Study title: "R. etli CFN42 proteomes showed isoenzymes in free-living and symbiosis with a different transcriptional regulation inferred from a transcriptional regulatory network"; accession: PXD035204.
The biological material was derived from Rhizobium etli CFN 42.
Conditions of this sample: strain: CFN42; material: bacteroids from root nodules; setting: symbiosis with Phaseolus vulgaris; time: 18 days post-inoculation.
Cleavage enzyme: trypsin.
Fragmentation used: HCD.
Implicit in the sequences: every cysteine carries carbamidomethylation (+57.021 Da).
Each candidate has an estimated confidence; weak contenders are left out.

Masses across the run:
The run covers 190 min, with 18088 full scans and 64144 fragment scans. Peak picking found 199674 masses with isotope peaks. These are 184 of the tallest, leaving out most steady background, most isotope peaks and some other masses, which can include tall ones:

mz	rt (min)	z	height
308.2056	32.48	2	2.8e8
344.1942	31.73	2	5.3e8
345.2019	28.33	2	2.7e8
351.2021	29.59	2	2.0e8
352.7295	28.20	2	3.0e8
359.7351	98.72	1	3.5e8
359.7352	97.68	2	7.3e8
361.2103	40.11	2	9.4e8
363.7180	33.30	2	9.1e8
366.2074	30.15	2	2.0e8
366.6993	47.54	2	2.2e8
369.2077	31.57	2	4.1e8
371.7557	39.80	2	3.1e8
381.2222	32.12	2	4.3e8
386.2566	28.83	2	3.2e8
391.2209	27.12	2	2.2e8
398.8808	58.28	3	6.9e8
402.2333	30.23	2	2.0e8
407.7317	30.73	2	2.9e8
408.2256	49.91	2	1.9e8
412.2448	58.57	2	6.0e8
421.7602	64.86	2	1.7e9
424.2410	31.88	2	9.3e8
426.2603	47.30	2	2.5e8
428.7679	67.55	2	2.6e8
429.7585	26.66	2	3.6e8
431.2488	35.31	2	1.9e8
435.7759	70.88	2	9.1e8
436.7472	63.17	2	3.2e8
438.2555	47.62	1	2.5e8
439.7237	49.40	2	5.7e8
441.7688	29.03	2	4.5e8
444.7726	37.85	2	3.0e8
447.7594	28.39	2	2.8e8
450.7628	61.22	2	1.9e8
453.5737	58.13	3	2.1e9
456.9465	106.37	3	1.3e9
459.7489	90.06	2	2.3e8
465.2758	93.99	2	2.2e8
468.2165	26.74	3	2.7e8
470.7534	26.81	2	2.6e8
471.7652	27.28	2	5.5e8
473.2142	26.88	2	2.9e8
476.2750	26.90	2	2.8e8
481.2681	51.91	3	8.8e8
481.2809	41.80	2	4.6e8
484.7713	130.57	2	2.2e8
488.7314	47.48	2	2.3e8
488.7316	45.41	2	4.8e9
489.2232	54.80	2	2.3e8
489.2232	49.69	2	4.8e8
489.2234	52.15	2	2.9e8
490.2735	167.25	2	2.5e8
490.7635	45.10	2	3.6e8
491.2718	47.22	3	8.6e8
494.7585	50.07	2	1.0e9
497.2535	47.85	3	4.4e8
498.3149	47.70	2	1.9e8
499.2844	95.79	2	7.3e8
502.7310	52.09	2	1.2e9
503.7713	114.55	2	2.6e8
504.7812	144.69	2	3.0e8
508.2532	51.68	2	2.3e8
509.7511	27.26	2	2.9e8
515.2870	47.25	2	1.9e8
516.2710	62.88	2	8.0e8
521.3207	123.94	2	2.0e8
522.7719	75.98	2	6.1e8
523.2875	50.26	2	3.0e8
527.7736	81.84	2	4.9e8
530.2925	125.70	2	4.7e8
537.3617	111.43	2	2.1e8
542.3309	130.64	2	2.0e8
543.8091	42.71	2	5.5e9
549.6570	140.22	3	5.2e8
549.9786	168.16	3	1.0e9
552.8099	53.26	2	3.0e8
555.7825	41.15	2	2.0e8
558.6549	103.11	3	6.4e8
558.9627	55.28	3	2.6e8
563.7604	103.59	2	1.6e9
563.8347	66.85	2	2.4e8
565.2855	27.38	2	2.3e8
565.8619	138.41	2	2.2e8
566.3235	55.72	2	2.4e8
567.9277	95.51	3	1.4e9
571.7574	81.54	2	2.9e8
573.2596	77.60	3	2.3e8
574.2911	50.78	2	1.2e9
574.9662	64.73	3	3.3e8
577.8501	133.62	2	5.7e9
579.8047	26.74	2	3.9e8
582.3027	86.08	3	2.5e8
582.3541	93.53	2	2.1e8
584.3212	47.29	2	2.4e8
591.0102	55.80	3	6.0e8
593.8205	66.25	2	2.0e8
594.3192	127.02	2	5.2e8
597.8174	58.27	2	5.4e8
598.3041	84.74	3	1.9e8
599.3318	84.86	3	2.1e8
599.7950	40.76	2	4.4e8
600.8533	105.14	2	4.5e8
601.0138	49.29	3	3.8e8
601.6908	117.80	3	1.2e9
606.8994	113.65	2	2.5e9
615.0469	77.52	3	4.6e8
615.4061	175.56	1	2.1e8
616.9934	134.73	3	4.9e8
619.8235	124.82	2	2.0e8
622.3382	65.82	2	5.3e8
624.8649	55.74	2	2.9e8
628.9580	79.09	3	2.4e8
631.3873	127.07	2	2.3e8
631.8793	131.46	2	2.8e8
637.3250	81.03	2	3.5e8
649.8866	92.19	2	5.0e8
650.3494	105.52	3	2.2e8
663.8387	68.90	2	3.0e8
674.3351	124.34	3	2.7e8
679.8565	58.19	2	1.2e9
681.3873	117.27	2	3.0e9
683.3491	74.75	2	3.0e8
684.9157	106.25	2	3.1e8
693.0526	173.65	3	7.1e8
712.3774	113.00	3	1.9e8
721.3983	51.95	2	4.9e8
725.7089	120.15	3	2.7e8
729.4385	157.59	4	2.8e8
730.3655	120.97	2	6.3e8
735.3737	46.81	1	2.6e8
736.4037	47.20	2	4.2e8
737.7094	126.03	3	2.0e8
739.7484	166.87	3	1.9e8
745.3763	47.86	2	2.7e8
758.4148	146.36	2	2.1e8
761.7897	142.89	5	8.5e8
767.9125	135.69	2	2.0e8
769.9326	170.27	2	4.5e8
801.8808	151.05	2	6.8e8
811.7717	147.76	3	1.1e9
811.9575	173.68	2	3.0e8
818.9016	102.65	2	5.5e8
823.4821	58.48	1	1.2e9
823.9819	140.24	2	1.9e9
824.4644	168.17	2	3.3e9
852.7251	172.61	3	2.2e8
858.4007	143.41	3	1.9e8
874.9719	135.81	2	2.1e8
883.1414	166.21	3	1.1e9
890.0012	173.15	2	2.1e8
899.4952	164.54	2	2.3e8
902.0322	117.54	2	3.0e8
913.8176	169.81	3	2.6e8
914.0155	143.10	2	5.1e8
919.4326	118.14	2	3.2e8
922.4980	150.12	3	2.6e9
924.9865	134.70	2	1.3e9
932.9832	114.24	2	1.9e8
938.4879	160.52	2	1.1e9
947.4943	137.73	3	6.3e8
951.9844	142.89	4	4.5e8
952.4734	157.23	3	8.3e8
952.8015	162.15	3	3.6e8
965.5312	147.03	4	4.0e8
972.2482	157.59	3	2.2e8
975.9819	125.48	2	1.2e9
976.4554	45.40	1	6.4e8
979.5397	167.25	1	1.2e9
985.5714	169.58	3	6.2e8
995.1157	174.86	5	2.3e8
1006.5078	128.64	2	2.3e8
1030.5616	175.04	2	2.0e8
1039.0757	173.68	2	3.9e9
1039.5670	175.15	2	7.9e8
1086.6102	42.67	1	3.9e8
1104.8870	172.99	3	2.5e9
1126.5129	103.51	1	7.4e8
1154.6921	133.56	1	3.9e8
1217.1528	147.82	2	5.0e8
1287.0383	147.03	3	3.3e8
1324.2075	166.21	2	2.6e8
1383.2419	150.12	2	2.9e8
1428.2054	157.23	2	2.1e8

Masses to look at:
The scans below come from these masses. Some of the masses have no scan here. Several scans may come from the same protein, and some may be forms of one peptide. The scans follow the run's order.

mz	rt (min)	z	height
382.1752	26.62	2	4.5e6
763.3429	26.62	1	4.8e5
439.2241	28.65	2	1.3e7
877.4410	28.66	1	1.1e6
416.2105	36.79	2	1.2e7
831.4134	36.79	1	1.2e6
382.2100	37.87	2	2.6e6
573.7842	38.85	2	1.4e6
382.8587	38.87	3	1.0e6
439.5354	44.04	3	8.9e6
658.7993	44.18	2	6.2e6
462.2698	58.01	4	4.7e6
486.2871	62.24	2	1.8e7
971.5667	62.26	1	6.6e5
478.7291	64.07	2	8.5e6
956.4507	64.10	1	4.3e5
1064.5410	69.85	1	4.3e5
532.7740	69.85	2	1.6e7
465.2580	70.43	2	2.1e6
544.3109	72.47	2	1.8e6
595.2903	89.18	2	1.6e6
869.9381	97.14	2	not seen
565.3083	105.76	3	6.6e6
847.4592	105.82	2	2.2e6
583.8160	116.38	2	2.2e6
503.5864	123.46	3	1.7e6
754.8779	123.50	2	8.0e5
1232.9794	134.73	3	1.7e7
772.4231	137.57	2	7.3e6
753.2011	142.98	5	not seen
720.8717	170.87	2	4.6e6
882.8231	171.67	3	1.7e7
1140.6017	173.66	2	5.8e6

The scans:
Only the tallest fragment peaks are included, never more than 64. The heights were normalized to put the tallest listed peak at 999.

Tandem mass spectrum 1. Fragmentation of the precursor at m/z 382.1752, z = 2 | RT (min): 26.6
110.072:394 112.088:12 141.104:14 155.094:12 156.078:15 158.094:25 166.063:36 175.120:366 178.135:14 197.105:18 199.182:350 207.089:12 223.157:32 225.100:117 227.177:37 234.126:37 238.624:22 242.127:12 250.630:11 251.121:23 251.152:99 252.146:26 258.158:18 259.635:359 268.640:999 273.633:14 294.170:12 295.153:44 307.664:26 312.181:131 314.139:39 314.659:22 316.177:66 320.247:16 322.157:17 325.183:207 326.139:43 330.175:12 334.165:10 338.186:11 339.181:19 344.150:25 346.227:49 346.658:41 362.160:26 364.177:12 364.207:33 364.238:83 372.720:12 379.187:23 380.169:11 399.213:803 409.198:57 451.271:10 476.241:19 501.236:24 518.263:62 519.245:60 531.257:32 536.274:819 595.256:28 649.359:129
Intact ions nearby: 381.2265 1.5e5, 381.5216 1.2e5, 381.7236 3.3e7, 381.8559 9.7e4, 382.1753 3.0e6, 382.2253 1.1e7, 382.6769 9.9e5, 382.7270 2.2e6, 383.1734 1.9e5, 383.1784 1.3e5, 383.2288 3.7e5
Best match: APGTDM(+15.99)R (confidence 90%)
Assignments:
y1	175.120
y2	322.157
y5	595.256
y6^2+	346.658
y1-17	158.094
y2-64	258.158
y6-64^2+	314.659
a2	141.104
imm(R-17)	112.088

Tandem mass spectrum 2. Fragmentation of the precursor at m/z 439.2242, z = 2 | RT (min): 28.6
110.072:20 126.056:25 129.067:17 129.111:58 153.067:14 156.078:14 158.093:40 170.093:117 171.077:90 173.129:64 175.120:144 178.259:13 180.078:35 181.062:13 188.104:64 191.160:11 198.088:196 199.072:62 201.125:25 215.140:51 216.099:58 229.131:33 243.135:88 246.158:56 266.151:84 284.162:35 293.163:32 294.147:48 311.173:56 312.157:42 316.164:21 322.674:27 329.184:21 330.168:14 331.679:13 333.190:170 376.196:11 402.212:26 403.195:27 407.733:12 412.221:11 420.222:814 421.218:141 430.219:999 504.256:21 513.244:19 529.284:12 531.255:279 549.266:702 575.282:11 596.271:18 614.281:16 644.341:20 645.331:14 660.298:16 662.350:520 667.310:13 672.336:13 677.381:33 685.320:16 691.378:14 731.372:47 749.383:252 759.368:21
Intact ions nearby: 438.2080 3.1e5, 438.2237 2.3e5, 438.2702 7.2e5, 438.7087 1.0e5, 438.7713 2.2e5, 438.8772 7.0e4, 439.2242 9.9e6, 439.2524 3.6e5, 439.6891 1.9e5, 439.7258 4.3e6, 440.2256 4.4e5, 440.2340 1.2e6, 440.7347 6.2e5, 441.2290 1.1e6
Best match: QSLESSAR (confidence 99%)
Assignments:
y1	175.120
y2	246.158
y3	333.190
y4	420.222
y5	549.266
y6	662.350
y6^2+	331.679
y7	749.383
b2	216.099
b3	329.184
y1-17	158.093
y2-17	229.131
y3-17	316.164
y4-18	402.212
y4-17	403.195
y5-18	531.255
y6-18	644.341
y6-18^2+	322.674
y7-18	731.372
b2-18	198.088
b2-17	199.072
b3-18	311.173
b3-17	312.157
b6-18	614.281
b7-18	685.320
a2	188.104
p-18^2+	430.219
int(SL-28)	173.129
int(SL)	201.125
int(LE-28)	215.140
int(LE)	243.135
int(SLE)	330.168

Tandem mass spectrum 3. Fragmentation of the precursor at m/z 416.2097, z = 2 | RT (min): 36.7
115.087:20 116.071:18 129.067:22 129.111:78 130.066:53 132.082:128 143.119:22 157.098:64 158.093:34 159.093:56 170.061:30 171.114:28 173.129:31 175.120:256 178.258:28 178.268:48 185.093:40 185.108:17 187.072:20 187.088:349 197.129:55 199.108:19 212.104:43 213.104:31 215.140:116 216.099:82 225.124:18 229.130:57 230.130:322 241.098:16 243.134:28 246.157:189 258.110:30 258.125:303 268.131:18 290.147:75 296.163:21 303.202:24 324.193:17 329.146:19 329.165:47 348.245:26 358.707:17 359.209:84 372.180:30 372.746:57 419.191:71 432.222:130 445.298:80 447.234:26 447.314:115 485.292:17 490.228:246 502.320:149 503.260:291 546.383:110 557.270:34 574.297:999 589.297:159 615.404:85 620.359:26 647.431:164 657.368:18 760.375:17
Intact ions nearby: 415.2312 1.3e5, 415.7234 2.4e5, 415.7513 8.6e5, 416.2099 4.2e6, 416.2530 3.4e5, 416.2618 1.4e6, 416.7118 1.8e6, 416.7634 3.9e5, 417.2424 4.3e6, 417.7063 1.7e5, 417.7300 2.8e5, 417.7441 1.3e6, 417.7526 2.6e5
Best match: AWAAGEAR (confidence 99%)
Assignments:
y1	175.120
y2	246.157
y4	432.222
y5	503.260
y6	574.297
y7	760.375
b2	258.125
b3	329.165
y1-17	158.093
y2-17	229.130
y6-17	557.270
y7-17^2+	372.180
a2	230.130
int(AG)	129.067
int(GE)	187.072
int(AGE)	258.110
int(AAGE)	329.146
imm(W)	159.093

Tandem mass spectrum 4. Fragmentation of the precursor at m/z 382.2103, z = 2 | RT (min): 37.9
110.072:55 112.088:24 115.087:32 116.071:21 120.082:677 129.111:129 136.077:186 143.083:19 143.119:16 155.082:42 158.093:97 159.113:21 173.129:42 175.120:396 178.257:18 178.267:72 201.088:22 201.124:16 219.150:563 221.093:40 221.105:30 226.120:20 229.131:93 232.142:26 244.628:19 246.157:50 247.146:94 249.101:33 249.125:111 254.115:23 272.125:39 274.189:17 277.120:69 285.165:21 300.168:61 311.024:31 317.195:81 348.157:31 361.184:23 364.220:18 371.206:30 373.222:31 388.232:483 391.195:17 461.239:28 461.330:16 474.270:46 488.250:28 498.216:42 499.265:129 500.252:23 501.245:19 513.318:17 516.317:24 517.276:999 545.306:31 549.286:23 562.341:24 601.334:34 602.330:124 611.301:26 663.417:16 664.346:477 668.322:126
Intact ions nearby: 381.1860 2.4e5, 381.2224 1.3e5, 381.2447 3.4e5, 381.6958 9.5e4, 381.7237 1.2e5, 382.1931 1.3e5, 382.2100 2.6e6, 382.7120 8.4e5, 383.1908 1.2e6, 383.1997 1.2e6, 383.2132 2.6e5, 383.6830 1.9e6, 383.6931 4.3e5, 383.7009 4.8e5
Best match: VFEAAAR (confidence 99%)
Assignments:
y1	175.120
y2	246.157
y3	317.195
y4	388.232
y5	517.276
y6	664.346
b2	247.146
y1-17	158.093
y3-17	300.168
y4-17	371.206
y5-18	499.265
b5-18	500.252
a2	219.150
int(AA-28)	115.087
int(AA)	143.083
int(EA)	201.088
int(FE-28)	249.125
int(EAA-18)	254.115
int(EAA)	272.125
int(FE)	277.120
int(FEA)	348.157
imm(R-17)	112.088
imm(F)	120.082

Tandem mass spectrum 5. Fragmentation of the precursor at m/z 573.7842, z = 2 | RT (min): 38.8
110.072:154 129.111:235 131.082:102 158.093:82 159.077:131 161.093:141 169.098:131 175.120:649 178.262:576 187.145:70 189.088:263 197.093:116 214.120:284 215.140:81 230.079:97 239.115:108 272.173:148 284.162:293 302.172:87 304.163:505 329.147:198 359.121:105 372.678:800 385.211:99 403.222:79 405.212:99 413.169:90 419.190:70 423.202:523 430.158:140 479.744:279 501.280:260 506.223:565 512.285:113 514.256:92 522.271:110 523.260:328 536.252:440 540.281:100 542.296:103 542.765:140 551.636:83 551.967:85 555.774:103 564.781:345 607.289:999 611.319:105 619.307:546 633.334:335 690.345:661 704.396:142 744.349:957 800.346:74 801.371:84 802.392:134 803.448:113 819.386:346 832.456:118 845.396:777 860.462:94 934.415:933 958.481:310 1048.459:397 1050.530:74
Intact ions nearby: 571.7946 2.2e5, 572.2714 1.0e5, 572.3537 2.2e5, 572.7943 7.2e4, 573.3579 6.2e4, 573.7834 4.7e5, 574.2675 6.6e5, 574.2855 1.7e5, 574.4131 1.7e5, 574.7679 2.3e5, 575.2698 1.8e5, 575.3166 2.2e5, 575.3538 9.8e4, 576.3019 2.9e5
Best match: TSLTHAMTER (confidence 99%)
Assignments:
y1	175.120
y2	304.163
y3	405.212
y4	536.252
y5	607.289
y6	744.349
y6^2+	372.678
y7	845.396
y7^2+	423.202
y8	958.481
y8^2+	479.744
y9^2+	523.260
b2	189.088
b3	302.172
b4	403.222
b5	540.281
b6	611.319
y1-17	158.093
y9-18^2+	514.256
b3-18	284.162
b4-18	385.211
b5-18	522.271
a2	161.093
a5	512.285
p-18^2+	564.781
int(LT-28)	187.145
int(LT)	215.140
int(TH)	239.115
imm(H)	110.072
Another precursor seems to contribute: VNDEAISDER [z=2] - b2 214.120, b3 329.147, y3 419.190, y4 506.223, y5 619.307, y6 690.345, y7 819.386, y8 934.415, y9 1048.459

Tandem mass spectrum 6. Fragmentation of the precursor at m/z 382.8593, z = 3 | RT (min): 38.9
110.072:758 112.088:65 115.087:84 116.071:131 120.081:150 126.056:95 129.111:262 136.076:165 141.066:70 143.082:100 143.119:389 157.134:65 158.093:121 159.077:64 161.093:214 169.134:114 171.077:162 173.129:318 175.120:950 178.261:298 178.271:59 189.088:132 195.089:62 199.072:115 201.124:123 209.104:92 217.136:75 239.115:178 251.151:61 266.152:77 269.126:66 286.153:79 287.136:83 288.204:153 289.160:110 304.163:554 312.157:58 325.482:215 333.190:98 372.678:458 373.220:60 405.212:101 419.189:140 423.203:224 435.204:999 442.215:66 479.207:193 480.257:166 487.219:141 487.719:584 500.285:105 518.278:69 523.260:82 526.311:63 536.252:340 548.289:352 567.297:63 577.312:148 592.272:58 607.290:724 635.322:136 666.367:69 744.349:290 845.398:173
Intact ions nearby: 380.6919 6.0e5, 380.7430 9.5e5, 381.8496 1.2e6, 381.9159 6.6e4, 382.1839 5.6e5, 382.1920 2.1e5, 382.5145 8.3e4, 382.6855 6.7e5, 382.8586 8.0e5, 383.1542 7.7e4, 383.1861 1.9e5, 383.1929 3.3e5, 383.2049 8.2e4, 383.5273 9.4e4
The same neutral mass as scan 5, at another charge and at about the same time. The peaks in common include scan 5's y3, y4, y5, y6, y6^2+, y7, y7^2+ and y9^2+.
Best match: TSLTHAMTER (confidence 99%)
Assignments:
y1	175.120
y2	304.163
y3	405.212
y4	536.252
y5	607.290
y6	744.349
y6^2+	372.678
y7	845.398
y7^2+	423.203
y9^2+	523.260
b2	189.088
y1-17	158.093
y2-18	286.153
y2-17	287.136
b2-18	171.077
a2	161.093
int(SL-28)	173.129
int(SL)	201.124
int(HA)	209.104
int(TH)	239.115
imm(H)	110.072
imm(R-17)	112.088

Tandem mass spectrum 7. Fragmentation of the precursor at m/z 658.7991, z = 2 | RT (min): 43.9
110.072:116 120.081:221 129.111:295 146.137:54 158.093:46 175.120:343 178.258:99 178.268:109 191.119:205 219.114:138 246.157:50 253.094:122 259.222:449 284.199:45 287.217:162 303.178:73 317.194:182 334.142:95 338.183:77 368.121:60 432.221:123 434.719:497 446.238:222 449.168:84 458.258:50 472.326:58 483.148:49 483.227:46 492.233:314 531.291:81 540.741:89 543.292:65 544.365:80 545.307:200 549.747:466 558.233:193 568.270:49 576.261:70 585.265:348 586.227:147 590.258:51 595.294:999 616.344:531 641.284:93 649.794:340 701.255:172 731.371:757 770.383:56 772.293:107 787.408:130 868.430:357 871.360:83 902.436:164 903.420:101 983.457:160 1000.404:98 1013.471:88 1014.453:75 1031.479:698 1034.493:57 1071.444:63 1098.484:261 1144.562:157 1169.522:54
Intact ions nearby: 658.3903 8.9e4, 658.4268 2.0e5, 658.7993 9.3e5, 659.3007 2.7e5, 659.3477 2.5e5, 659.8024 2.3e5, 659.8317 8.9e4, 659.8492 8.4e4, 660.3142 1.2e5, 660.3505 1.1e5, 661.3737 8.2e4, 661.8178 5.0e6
Best match: FADDHDAVEAAR (confidence 99%)
Assignments:
y1	175.120
y2	246.157
y3	317.194
y4	446.238
y5	545.307
y6	616.344
y7	731.371
y8	868.430
y8^2+	434.719
y9	983.457
y9^2+	492.233
y10	1098.484
y10^2+	549.747
y11	1169.522
y11^2+	585.265
b2	219.114
b3	334.142
b4	449.168
b5	586.227
b6	701.255
b7	772.293
b8	871.360
b9	1000.404
b10	1071.444
y1-17	158.093
y9-18^2+	483.227
y10-18^2+	540.741
y11-18^2+	576.261
a2	191.119
a5	558.233
p-18^2+	649.794
int(DH)	253.094
int(DDH)	368.121
int(DDHD)	483.148
imm(H)	110.072
imm(F)	120.081

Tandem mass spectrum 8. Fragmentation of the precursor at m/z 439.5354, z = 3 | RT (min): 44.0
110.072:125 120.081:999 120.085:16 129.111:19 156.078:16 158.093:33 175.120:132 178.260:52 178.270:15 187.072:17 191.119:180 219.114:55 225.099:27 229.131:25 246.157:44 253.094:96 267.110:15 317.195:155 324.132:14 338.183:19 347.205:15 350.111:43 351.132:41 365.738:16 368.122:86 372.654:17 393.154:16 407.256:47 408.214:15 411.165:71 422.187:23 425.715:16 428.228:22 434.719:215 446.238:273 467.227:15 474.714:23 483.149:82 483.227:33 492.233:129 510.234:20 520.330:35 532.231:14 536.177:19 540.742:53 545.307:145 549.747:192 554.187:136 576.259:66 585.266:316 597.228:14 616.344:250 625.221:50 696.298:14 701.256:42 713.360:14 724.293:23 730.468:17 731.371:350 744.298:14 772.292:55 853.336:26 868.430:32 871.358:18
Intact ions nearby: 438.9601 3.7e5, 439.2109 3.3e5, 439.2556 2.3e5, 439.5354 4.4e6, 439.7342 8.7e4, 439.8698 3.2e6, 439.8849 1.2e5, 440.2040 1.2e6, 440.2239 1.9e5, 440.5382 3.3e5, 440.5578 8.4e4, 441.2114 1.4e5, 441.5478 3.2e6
The same neutral mass as scan 7, in a different charge state and at about the same time. The peaks in common include that scan's y5, y6, y7, y8, y8^2+, y9^2+, y10^2+ and y11^2+.
Best match: FADDHDAVEAAR (confidence 99%)
Assignments:
y1	175.120
y2	246.157
y3	317.195
y4	446.238
y5	545.307
y6	616.344
y7	731.371
y8	868.430
y8^2+	434.719
y9^2+	492.233
y10^2+	549.747
y11^2+	585.266
b2	219.114
b6	701.256
b6^2+	351.132
b7	772.292
b8	871.358
y1-17	158.093
y2-17	229.131
y4-18	428.228
y7-18	713.360
y8-18^2+	425.715
y9-18^2+	483.227
y10-18^2+	540.742
y11-18^2+	576.259
a2	191.119
a7	744.298
int(AD)	187.072
int(DH-28)	225.099
int(DH)	253.094
int(HDA)	324.132
int(DDH)	368.122
int(DDHD)	483.149
imm(H)	110.072
imm(F)	120.081

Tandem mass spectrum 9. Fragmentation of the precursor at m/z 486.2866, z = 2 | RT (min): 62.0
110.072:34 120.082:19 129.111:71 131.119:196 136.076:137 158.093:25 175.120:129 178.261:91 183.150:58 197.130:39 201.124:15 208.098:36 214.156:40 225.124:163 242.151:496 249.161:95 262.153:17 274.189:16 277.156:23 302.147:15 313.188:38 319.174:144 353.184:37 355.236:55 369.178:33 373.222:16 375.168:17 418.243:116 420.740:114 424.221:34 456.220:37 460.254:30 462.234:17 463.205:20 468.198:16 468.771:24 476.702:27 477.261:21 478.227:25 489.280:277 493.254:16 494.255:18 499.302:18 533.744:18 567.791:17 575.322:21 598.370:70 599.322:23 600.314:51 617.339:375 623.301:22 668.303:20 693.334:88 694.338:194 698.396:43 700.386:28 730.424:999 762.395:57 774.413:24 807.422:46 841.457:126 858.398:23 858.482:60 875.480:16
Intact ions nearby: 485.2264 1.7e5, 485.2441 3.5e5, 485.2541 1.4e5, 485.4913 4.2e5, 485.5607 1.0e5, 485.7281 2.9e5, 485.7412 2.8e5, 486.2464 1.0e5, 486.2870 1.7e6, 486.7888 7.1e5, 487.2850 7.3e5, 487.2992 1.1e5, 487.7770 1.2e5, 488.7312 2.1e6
Best match: LQLQAVGSR (confidence 99%)
Assignments:
y1	175.120
y2	262.153
y3	319.174
y4	418.243
y5	489.280
y6	617.339
y7	730.424
y8	858.482
b2	242.151
b3	355.236
y1-17	158.093
y3-17	302.147
y6-17	600.314
y8-17	841.457
y8-18^2+	420.740
b2-17	225.124
a2	214.156
int(LQA)	313.188

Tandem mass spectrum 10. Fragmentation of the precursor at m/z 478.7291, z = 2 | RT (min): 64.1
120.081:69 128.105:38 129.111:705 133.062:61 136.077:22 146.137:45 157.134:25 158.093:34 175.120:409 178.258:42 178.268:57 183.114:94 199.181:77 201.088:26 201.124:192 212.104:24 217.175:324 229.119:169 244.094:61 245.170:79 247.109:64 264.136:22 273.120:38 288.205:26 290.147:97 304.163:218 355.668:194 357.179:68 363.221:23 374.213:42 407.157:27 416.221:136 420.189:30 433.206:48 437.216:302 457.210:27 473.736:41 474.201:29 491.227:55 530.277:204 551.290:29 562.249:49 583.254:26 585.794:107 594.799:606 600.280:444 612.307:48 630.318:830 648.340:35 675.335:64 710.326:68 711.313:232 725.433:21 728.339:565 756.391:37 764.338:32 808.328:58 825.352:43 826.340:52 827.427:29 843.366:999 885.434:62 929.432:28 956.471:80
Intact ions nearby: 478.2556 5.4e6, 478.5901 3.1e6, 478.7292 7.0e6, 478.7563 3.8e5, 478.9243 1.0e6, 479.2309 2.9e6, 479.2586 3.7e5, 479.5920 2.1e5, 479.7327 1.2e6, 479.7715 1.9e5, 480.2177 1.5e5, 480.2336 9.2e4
Best match: IDQYFDR (confidence 99%)
Assignments:
y1	175.120
y2	290.147
y3	437.216
y4	600.280
y5	728.339
y6	843.366
b2	229.119
b3	357.179
y1-17	158.093
y2-17	273.120
y3-17	420.189
y4-17	583.254
y5-18	710.326
y5-17	711.313
y5-18^2+	355.668
y6-18	825.352
y6-17	826.340
a2	201.124
int(DQ)	244.094
int(DQY)	407.157
imm(F)	120.081
imm(Y)	136.077

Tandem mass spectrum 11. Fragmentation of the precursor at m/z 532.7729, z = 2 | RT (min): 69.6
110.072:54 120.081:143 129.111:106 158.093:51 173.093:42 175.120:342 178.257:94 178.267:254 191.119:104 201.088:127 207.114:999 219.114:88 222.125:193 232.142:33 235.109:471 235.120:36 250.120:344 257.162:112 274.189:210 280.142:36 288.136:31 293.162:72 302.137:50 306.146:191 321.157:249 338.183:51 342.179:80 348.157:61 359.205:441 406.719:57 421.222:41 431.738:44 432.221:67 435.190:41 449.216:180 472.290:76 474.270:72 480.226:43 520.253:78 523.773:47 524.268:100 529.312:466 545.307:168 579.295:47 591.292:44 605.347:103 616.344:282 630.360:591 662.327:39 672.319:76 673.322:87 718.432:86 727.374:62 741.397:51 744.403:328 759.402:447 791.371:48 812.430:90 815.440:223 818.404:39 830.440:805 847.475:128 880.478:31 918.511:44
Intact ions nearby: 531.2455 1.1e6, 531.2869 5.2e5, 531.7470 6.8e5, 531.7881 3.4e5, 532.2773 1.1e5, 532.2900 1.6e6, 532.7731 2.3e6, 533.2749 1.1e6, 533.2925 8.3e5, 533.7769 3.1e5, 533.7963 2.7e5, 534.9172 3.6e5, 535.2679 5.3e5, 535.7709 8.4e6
Best match: SFAETGIPSR (confidence 99%)
Assignments:
y1	175.120
y3	359.205
y4	472.290
y5	529.312
y6	630.360
y7	759.402
y8	830.440
b2	235.109
b3	306.146
b4	435.190
y1-17	158.093
y3-17	342.179
y7-18	741.397
y8-18	812.430
y8-18^2+	406.719
b3-18	288.136
a2	207.114
p-18^2+	523.773
int(AE-28)	173.093
int(FA-28)	191.119
int(AE)	201.088
int(FA)	219.114
int(AET)	302.137
int(FAE)	348.157
imm(F)	120.081

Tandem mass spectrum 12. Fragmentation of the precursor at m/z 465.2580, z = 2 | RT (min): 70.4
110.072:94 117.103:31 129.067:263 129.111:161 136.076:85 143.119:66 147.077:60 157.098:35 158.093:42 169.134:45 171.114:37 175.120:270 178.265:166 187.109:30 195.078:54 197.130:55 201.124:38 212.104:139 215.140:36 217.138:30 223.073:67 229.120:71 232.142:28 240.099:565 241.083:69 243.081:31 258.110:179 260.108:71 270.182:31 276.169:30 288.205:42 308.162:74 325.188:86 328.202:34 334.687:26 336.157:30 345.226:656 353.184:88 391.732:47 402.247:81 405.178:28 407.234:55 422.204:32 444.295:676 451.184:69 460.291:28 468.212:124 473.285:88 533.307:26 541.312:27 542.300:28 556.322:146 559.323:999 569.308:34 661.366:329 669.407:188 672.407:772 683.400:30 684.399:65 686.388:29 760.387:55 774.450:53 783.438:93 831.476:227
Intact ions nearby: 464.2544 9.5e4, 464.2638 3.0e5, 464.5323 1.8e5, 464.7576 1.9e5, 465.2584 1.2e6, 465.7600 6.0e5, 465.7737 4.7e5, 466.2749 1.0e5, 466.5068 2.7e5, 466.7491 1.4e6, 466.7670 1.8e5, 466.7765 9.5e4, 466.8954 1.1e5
Best match: EQIDVGIR (confidence 98%)
Assignments:
y1	175.120
y2	288.205
y3	345.226
y4	444.295
y5	559.323
y6	672.407
b2	258.110
y1-17	158.093
y3-17	328.202
y5-18	541.312
y5-17	542.300
y7-17	783.438
y7-18^2+	391.732
b2-18	240.099
b2-17	241.083
b3-18	353.184
b4-18	468.212
int(GI-28)	143.119
int(GI)	171.114
int(ID-28)	201.124
int(ID)	229.120
Another precursor seems to contribute: VGLTSAGLGR [z=2] - b2 157.098, y2 232.142, b3 270.182, y4 402.247, y5 473.285, y7 661.366, y8 774.450, y9 831.476

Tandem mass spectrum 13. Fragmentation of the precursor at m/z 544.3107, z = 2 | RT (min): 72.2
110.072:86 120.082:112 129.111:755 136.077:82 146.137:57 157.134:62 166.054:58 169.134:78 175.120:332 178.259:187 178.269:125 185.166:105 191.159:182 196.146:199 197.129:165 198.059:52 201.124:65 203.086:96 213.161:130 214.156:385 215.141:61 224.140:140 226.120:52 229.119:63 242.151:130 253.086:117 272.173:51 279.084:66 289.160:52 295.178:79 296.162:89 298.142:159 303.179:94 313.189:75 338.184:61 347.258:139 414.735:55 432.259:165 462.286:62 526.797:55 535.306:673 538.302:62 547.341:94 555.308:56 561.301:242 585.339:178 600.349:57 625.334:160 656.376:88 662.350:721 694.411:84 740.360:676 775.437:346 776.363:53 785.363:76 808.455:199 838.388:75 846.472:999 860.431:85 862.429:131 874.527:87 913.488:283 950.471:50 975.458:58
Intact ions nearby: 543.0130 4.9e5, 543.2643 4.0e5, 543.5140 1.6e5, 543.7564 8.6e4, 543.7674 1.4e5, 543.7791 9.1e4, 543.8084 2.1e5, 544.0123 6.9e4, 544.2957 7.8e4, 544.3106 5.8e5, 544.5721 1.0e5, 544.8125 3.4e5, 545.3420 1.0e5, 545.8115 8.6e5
Best match: QIALTETGVR (confidence 99%)
Assignments:
y1	175.120
y4	432.259
y5	561.301
y6	662.350
y7	775.437
y8	846.472
b2	242.151
b3	313.189
y8-18^2+	414.735
b2-18	224.140
b3-18	295.178
b3-17	296.162
a2	214.156
p-18^2+	535.306
int(LT-18)	197.129
int(LT)	215.141

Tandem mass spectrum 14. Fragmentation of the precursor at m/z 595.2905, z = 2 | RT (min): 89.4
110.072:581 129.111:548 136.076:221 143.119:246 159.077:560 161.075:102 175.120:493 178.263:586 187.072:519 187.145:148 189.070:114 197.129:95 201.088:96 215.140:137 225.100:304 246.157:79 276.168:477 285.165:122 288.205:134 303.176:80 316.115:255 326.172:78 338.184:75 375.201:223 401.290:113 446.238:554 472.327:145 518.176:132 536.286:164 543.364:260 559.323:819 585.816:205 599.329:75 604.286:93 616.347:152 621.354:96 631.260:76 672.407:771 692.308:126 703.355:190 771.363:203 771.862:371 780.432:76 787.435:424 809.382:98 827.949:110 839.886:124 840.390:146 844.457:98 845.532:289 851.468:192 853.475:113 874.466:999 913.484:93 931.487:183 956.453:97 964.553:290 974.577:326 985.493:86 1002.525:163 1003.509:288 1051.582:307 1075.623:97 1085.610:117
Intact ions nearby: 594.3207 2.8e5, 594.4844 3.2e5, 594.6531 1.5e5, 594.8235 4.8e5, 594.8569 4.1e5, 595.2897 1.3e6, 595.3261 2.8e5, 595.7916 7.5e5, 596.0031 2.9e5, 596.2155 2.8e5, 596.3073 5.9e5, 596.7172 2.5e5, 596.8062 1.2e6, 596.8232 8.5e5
Best match: DAESDIIAAER (confidence 99%)
Assignments:
y1	175.120
y3	375.201
y4	446.238
y5	559.323
y6	672.407
y7	787.435
y8	874.466
y9	1003.509
b2	187.072
b3	316.115
b5	518.176
b6	631.260
y9-18	985.493
a2	159.077
Another precursor seems to contribute: HSIAYLLDTR [z=2] - b2 225.100, y2 276.168, b3 338.184, y6 780.432, y7 851.468, b8 913.484, y8 964.553, y9 1051.582

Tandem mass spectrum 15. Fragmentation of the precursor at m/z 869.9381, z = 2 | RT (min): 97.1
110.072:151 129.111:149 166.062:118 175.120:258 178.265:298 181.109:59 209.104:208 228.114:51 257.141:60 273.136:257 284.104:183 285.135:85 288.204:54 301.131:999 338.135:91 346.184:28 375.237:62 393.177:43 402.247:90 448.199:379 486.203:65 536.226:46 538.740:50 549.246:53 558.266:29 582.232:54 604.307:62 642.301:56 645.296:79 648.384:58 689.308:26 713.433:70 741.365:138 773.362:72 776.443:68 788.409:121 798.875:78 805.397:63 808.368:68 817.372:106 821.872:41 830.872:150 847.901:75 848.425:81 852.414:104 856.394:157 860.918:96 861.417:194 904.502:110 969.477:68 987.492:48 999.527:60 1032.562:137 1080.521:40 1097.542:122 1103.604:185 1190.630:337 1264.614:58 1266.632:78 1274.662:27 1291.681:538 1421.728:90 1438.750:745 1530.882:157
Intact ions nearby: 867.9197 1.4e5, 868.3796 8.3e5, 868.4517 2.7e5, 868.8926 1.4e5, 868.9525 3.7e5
Best match: YHFTSAQQQFVNLR (confidence 99%)
Assignments:
y1	175.120
y2	288.204
y3	402.247
y5	648.384
y6	776.443
y7	904.502
y8	1032.562
y9	1103.604
y10	1190.630
y11	1291.681
y12	1438.750
y13^2+	788.409
b2	301.131
b3	448.199
b4	549.246
y11-17	1274.662
y12-17	1421.728
b6-18	689.308
b7-18	817.372
a2	273.136
int(HF-28)	257.141
int(HF)	285.135
imm(H)	110.072

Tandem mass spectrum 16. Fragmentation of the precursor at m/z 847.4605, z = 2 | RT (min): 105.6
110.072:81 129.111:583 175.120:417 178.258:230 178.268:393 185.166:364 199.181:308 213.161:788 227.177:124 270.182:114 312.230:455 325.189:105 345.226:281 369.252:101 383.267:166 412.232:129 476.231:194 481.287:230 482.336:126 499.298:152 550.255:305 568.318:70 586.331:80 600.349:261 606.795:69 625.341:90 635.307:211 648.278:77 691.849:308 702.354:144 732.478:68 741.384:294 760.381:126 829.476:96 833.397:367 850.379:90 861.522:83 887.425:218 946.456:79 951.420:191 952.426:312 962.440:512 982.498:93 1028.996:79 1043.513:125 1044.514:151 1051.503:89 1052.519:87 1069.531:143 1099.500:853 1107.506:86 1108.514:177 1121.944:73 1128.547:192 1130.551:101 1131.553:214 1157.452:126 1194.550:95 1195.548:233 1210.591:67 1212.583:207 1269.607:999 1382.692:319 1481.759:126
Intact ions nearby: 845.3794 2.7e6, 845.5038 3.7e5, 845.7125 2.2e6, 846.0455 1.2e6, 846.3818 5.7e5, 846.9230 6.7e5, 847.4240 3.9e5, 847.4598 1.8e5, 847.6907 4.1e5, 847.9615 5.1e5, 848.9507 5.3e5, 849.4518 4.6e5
Best match: LVVIGLHEMNQDAVR (confidence 99%)
Assignments:
y1	175.120
y3	345.226
y6	702.354
y7	833.397
y8	962.440
y9	1099.500
y9^2+	550.255
y10	1212.583
y10^2+	606.795
y11	1269.607
y11^2+	635.307
y12	1382.692
y12^2+	691.849
y13	1481.759
y13^2+	741.384
b2	213.161
b3	312.230
b5	482.336
b7	732.478
b8	861.522
y10-17	1195.548
a2	185.166
int(VIG)	270.182
int(VVIG)	369.252
int(VIGL)	383.267
imm(H)	110.072

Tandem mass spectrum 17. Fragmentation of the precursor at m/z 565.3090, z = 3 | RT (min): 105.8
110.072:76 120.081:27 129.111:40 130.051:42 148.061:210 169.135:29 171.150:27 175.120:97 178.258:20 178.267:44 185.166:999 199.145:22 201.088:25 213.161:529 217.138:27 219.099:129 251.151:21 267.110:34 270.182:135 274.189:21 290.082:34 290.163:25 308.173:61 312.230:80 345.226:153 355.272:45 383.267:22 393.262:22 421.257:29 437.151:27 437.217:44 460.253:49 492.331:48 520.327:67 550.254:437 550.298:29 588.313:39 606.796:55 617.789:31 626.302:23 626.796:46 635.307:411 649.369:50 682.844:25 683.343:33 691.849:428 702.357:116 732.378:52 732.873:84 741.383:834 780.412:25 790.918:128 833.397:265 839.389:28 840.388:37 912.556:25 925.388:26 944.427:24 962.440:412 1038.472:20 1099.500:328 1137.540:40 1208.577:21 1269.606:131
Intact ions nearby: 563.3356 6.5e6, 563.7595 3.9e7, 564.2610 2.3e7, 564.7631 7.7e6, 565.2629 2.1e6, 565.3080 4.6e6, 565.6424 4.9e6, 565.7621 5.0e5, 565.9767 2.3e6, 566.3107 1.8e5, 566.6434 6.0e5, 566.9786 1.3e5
Same neutral mass as scan 16, at another charge and at about the same time. Recurring here: scan 16's y8, y9, y9^2+, y10^2+, y11, y11^2+, y12^2+ and y13^2+.
Best match: LVVIGLHEMNQDAVR (confidence 99%)
Assignments:
y1	175.120
y2	274.189
y3	345.226
y4	460.253
y5	588.313
y6	702.357
y7	833.397
y8	962.440
y9	1099.500
y9^2+	550.254
y10^2+	606.796
y11	1269.606
y11^2+	635.307
y12^2+	691.849
y13^2+	741.383
y14^2+	790.918
b2	213.161
b3	312.230
y8-18	944.427
y11-18^2+	626.302
y11-17^2+	626.796
y12-18^2+	682.844
y13-18^2+	732.378
y13-17^2+	732.873
a2	185.166
int(VV-28)	171.150
int(VV)	199.145
int(LH)	251.151
int(HE)	267.110
int(VIG)	270.182
int(GLH)	308.173
int(VIGL)	383.267
int(IGLH)	421.257
int(GLHE)	437.217
imm(H)	110.072
y12-18^2+ 13C	683.343

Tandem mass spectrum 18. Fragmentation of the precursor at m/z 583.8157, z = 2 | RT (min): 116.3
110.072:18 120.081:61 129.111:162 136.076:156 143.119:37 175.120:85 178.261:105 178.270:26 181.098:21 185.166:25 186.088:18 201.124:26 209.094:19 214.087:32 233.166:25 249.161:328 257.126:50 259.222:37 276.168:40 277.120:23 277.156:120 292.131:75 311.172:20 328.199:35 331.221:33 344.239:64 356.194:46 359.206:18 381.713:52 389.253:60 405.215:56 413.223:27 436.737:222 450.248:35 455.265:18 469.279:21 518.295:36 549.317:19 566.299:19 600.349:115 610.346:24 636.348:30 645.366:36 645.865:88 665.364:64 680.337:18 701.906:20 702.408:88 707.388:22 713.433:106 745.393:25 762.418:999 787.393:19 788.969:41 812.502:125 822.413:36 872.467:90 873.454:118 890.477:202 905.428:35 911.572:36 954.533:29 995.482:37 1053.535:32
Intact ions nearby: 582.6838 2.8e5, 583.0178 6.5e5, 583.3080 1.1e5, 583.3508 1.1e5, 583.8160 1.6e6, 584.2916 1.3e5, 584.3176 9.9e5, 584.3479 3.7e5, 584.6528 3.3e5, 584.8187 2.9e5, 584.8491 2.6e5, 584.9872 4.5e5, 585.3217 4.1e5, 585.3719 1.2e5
Best match: LYQPFELTR (confidence 99%)
Assignments:
y1	175.120
y2	276.168
y3	389.253
y4	518.295
y5	665.364
y6	762.418
y6^2+	381.713
y7	890.477
y8	1053.535
b2	277.156
b3	405.215
y6-17	745.393
y7-18	872.467
y7-18^2+	436.737
b7-18	873.454
a2	249.161
int(FE)	277.120
int(YQ)	292.131
imm(F)	120.081
imm(Y)	136.076
Another precursor seems to contribute: GGAAVVLGALSPR [z=2] - b3 186.088, b4 257.126, b5 356.194, y3 359.206, b6 455.265, y6 600.349, y7 713.433, y8 812.502, y9 911.572

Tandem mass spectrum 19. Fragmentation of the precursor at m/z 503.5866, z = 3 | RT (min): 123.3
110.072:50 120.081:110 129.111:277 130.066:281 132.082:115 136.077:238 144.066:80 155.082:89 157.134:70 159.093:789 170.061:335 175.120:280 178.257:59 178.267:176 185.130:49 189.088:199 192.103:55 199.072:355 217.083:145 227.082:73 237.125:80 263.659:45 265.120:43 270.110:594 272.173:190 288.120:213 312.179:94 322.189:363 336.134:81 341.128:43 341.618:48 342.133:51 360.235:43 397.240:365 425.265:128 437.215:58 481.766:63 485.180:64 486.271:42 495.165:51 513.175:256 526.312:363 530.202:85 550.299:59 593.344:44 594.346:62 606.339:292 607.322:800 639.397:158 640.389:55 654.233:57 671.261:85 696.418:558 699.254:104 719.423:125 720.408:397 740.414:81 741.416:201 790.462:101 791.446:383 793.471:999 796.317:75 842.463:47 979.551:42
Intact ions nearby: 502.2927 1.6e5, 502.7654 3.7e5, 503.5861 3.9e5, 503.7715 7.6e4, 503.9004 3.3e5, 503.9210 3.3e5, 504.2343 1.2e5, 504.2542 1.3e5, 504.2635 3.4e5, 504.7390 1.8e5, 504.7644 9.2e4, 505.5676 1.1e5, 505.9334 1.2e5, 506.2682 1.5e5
Best match: WGDGNWPGLTLHR (confidence 99%)
Assignments:
y1	175.120
y2	312.179
y3	425.265
y4	526.312
y4^2+	263.659
y5	639.397
y6	696.418
y7	793.471
y7^2+	397.240
y8	979.551
b5	530.202
y8-17^2+	481.766
b3-18	341.128
b5-17	513.175
b6-17	699.254
imm(H)	110.072
imm(W)	159.093

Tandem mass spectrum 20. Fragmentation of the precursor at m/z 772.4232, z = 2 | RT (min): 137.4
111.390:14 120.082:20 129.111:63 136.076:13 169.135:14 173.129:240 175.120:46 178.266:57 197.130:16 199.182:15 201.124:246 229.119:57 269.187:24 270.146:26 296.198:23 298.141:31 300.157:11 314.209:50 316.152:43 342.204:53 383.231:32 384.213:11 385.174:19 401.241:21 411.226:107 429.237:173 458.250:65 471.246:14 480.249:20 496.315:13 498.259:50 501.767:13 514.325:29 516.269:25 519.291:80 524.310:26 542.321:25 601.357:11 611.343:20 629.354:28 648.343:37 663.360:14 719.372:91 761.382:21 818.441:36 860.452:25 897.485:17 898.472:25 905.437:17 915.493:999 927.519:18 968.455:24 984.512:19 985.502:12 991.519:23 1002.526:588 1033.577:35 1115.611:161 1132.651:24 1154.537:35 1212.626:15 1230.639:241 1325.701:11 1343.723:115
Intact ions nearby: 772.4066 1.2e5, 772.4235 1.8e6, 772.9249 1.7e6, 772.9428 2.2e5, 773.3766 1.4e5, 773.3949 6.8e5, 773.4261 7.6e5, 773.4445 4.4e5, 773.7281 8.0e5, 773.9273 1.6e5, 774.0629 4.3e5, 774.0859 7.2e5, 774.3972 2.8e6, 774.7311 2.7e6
Best match: SILDLSPVAEGSTVR (confidence 99%)
Assignments:
y1	175.120
y5	519.291
y7	719.372
y8	818.441
y9	915.493
y9^2+	458.250
y10	1002.526
y10^2+	501.767
y11	1115.611
y12	1230.639
y13	1343.723
b2	201.124
b3	314.209
b4	429.237
b5	542.321
b6	629.354
y9-18	897.485
y9-17	898.472
y10-18	984.512
y10-17	985.502
y12-18	1212.626
y13-18	1325.701
y13-18^2+	663.360
b3-18	296.198
b4-18	411.226
b5-18	524.310
b6-18	611.343
a2	173.129
a4	401.241
a5	514.325
a6	601.357
int(PV-28)	169.135
int(PV)	197.130
int(LD)	229.119
int(DLS-18)	298.141
int(VAE)	300.157
int(DLS)	316.152
int(ILD)	342.204

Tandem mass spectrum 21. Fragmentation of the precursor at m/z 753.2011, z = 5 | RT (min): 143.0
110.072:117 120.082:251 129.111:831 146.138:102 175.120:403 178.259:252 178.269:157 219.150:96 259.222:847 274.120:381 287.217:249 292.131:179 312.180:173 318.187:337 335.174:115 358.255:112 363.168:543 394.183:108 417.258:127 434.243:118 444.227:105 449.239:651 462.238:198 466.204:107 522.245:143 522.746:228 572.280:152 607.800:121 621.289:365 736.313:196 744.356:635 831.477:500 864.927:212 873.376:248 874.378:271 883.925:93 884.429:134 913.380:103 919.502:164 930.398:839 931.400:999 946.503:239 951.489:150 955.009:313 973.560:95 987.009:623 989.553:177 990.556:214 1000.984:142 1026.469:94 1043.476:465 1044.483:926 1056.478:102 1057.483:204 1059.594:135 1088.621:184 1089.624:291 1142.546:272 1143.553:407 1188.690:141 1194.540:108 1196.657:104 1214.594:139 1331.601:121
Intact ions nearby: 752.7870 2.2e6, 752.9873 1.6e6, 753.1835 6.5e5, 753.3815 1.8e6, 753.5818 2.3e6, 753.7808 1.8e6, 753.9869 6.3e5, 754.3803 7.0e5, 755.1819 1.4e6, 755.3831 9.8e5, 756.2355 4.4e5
Best match: no confident match

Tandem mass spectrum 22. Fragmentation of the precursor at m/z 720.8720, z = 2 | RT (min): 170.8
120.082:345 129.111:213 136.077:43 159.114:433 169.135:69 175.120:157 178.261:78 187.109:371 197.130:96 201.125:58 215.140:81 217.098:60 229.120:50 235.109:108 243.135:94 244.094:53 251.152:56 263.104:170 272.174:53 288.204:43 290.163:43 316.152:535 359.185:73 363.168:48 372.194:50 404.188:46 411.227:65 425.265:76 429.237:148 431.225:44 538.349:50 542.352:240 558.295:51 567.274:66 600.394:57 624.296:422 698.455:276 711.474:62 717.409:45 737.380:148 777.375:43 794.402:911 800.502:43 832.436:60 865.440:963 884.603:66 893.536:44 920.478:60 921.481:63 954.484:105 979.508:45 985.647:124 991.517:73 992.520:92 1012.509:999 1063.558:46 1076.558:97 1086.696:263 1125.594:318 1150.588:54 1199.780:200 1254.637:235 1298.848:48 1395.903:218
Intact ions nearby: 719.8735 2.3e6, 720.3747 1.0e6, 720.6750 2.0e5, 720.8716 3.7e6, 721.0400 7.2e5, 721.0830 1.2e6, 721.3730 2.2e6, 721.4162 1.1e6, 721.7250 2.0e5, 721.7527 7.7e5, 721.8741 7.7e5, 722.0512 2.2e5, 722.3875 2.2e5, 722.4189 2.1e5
Best match: SVELFAGLGNFMR (confidence 99%)
Assignments:
y1	175.120
y4	567.274
y5	624.296
y6	737.380
y7	794.402
y8	865.440
y9	1012.509
y10	1125.594
y11	1254.637
b2	187.109
b3	316.152
b4	429.237
y7-17	777.375
b4-18	411.227
b5-18	558.295
a2	159.114
int(VE-28)	201.125
int(EL-28)	215.140
int(VE)	229.120
int(EL)	243.135
imm(F)	120.082

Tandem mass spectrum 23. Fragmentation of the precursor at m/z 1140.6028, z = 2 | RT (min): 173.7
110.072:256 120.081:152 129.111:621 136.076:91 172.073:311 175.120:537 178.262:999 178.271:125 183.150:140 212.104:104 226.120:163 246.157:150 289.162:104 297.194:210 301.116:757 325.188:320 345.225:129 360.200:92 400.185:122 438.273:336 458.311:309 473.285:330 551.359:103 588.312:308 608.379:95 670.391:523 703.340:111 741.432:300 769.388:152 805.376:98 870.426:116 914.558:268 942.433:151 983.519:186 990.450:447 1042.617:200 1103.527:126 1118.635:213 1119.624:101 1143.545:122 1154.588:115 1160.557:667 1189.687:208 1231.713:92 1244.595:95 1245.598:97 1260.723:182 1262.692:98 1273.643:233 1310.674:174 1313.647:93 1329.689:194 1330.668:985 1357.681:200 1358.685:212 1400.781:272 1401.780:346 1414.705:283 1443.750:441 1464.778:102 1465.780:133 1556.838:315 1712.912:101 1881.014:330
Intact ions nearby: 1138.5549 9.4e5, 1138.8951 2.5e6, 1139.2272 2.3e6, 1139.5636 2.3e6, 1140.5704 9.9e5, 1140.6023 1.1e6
Best match: NGEVPAGVLLGLGIGTEDDIANR (confidence 99%)
Assignments:
y1	175.120
y2	289.162
y3	360.200
y4	473.285
y5	588.312
y6	703.340
y9	990.450
y10	1103.527
y11	1160.557
y12	1273.643
y13	1330.668
y14	1443.750
y15	1556.838
y17	1712.912
y19	1881.014
b2	172.073
b3	301.116
b4	400.185
y11-17	1143.545
y13-17	1313.647
int(PAG)	226.120
int(VPAG)	325.188
int(PAGVL)	438.273
int(PAGVLL)	551.359

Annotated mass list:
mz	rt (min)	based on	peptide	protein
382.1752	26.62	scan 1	APGTDM(+15.99)R	Luciferase-like monooxygenase (Q2K4K4)
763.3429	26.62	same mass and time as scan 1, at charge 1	APGTDM(+15.99)R	Luciferase-like monooxygenase (Q2K4K4)
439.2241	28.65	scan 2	QSLESSAR	Luciferase-like monooxygenase (Q2K4K4)
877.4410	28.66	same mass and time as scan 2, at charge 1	QSLESSAR	Luciferase-like monooxygenase (Q2K4K4)
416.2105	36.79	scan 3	AWAAGEAR	cobW
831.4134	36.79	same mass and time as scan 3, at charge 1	AWAAGEAR	cobW
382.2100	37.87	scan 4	VFEAAAR	gcvA-1
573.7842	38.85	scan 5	TSLTHAMTER	Hypothetical conserved membrane protein (Q2K840)
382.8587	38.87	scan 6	TSLTHAMTER	Hypothetical conserved membrane protein (Q2K840)
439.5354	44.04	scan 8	FADDHDAVEAAR	cobW
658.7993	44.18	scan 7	FADDHDAVEAAR	cobW
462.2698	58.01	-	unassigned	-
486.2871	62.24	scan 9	LQLQAVGSR	cobW
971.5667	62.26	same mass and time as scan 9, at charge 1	LQLQAVGSR	cobW
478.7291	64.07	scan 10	IDQYFDR	cobW
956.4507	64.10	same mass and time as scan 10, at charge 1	IDQYFDR	cobW
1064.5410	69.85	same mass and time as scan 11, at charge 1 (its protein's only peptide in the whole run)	SFAETGIPSR	Hypothetical conserved protein (Q2K3D4) (rests on one peptide)
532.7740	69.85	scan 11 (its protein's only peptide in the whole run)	SFAETGIPSR	Hypothetical conserved protein (Q2K3D4) (rests on one peptide)
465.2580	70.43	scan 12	EQIDVGIR	gcvA-1
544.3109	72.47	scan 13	QIALTETGVR	gcvA-1
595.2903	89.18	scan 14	DAESDIIAAER	Hypothetical conserved membrane protein (Q2K840)
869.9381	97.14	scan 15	YHFTSAQQQFVNLR	Luciferase-like monooxygenase (Q2K4K4)
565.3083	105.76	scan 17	LVVIGLHEMNQDAVR	cobW
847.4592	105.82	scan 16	LVVIGLHEMNQDAVR	cobW
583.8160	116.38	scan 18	LYQPFELTR	gcvA-1
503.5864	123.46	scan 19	WGDGNWPGLTLHR	gcvA-1
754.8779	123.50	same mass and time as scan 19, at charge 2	WGDGNWPGLTLHR	gcvA-1
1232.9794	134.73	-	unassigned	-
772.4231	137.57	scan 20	SILDLSPVAEGSTVR	Luciferase-like monooxygenase (Q2K4K4)
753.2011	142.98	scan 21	unassigned	-
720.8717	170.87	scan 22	SVELFAGLGNFMR	Luciferase-like monooxygenase (Q2K4K4)
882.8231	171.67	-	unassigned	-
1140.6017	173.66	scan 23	NGEVPAGVLLGLGIGTEDDIANR	cobW

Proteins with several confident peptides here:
- Scans 1, 2, 15, 20 and 22: 5 peptides of Luciferase-like monooxygenase (RHE_CH03476, Q2K4K4). These scans cover residues 5-27, 109-115, 233-246 and 318-330 of its 333 residues.
- Scans 3, 7, 8, 9, 10, 16, 17 and 23: 6 peptides of Cobalamin biosynthesis protein (cobW, Q2K7B9). These scans cover residues 143-154, 215-237, 301-324 and 328-342 of its 351 residues.
- Scans 4, 12, 13, 18 and 19: 5 peptides of Glycine-cleavage system transcriptional activator GcvA 1 (gcvA-1, A0AAN1EL63). These scans cover residues 14-20, 60-69, 139-159 and 254-262 of its 298 residues.
- Scans 5, 6 and 14: 2 peptides of Hypothetical conserved membrane protein (RHE_CH02215, Q2K840). These scans cover residues 32-41 and 151-161 of its 255 residues.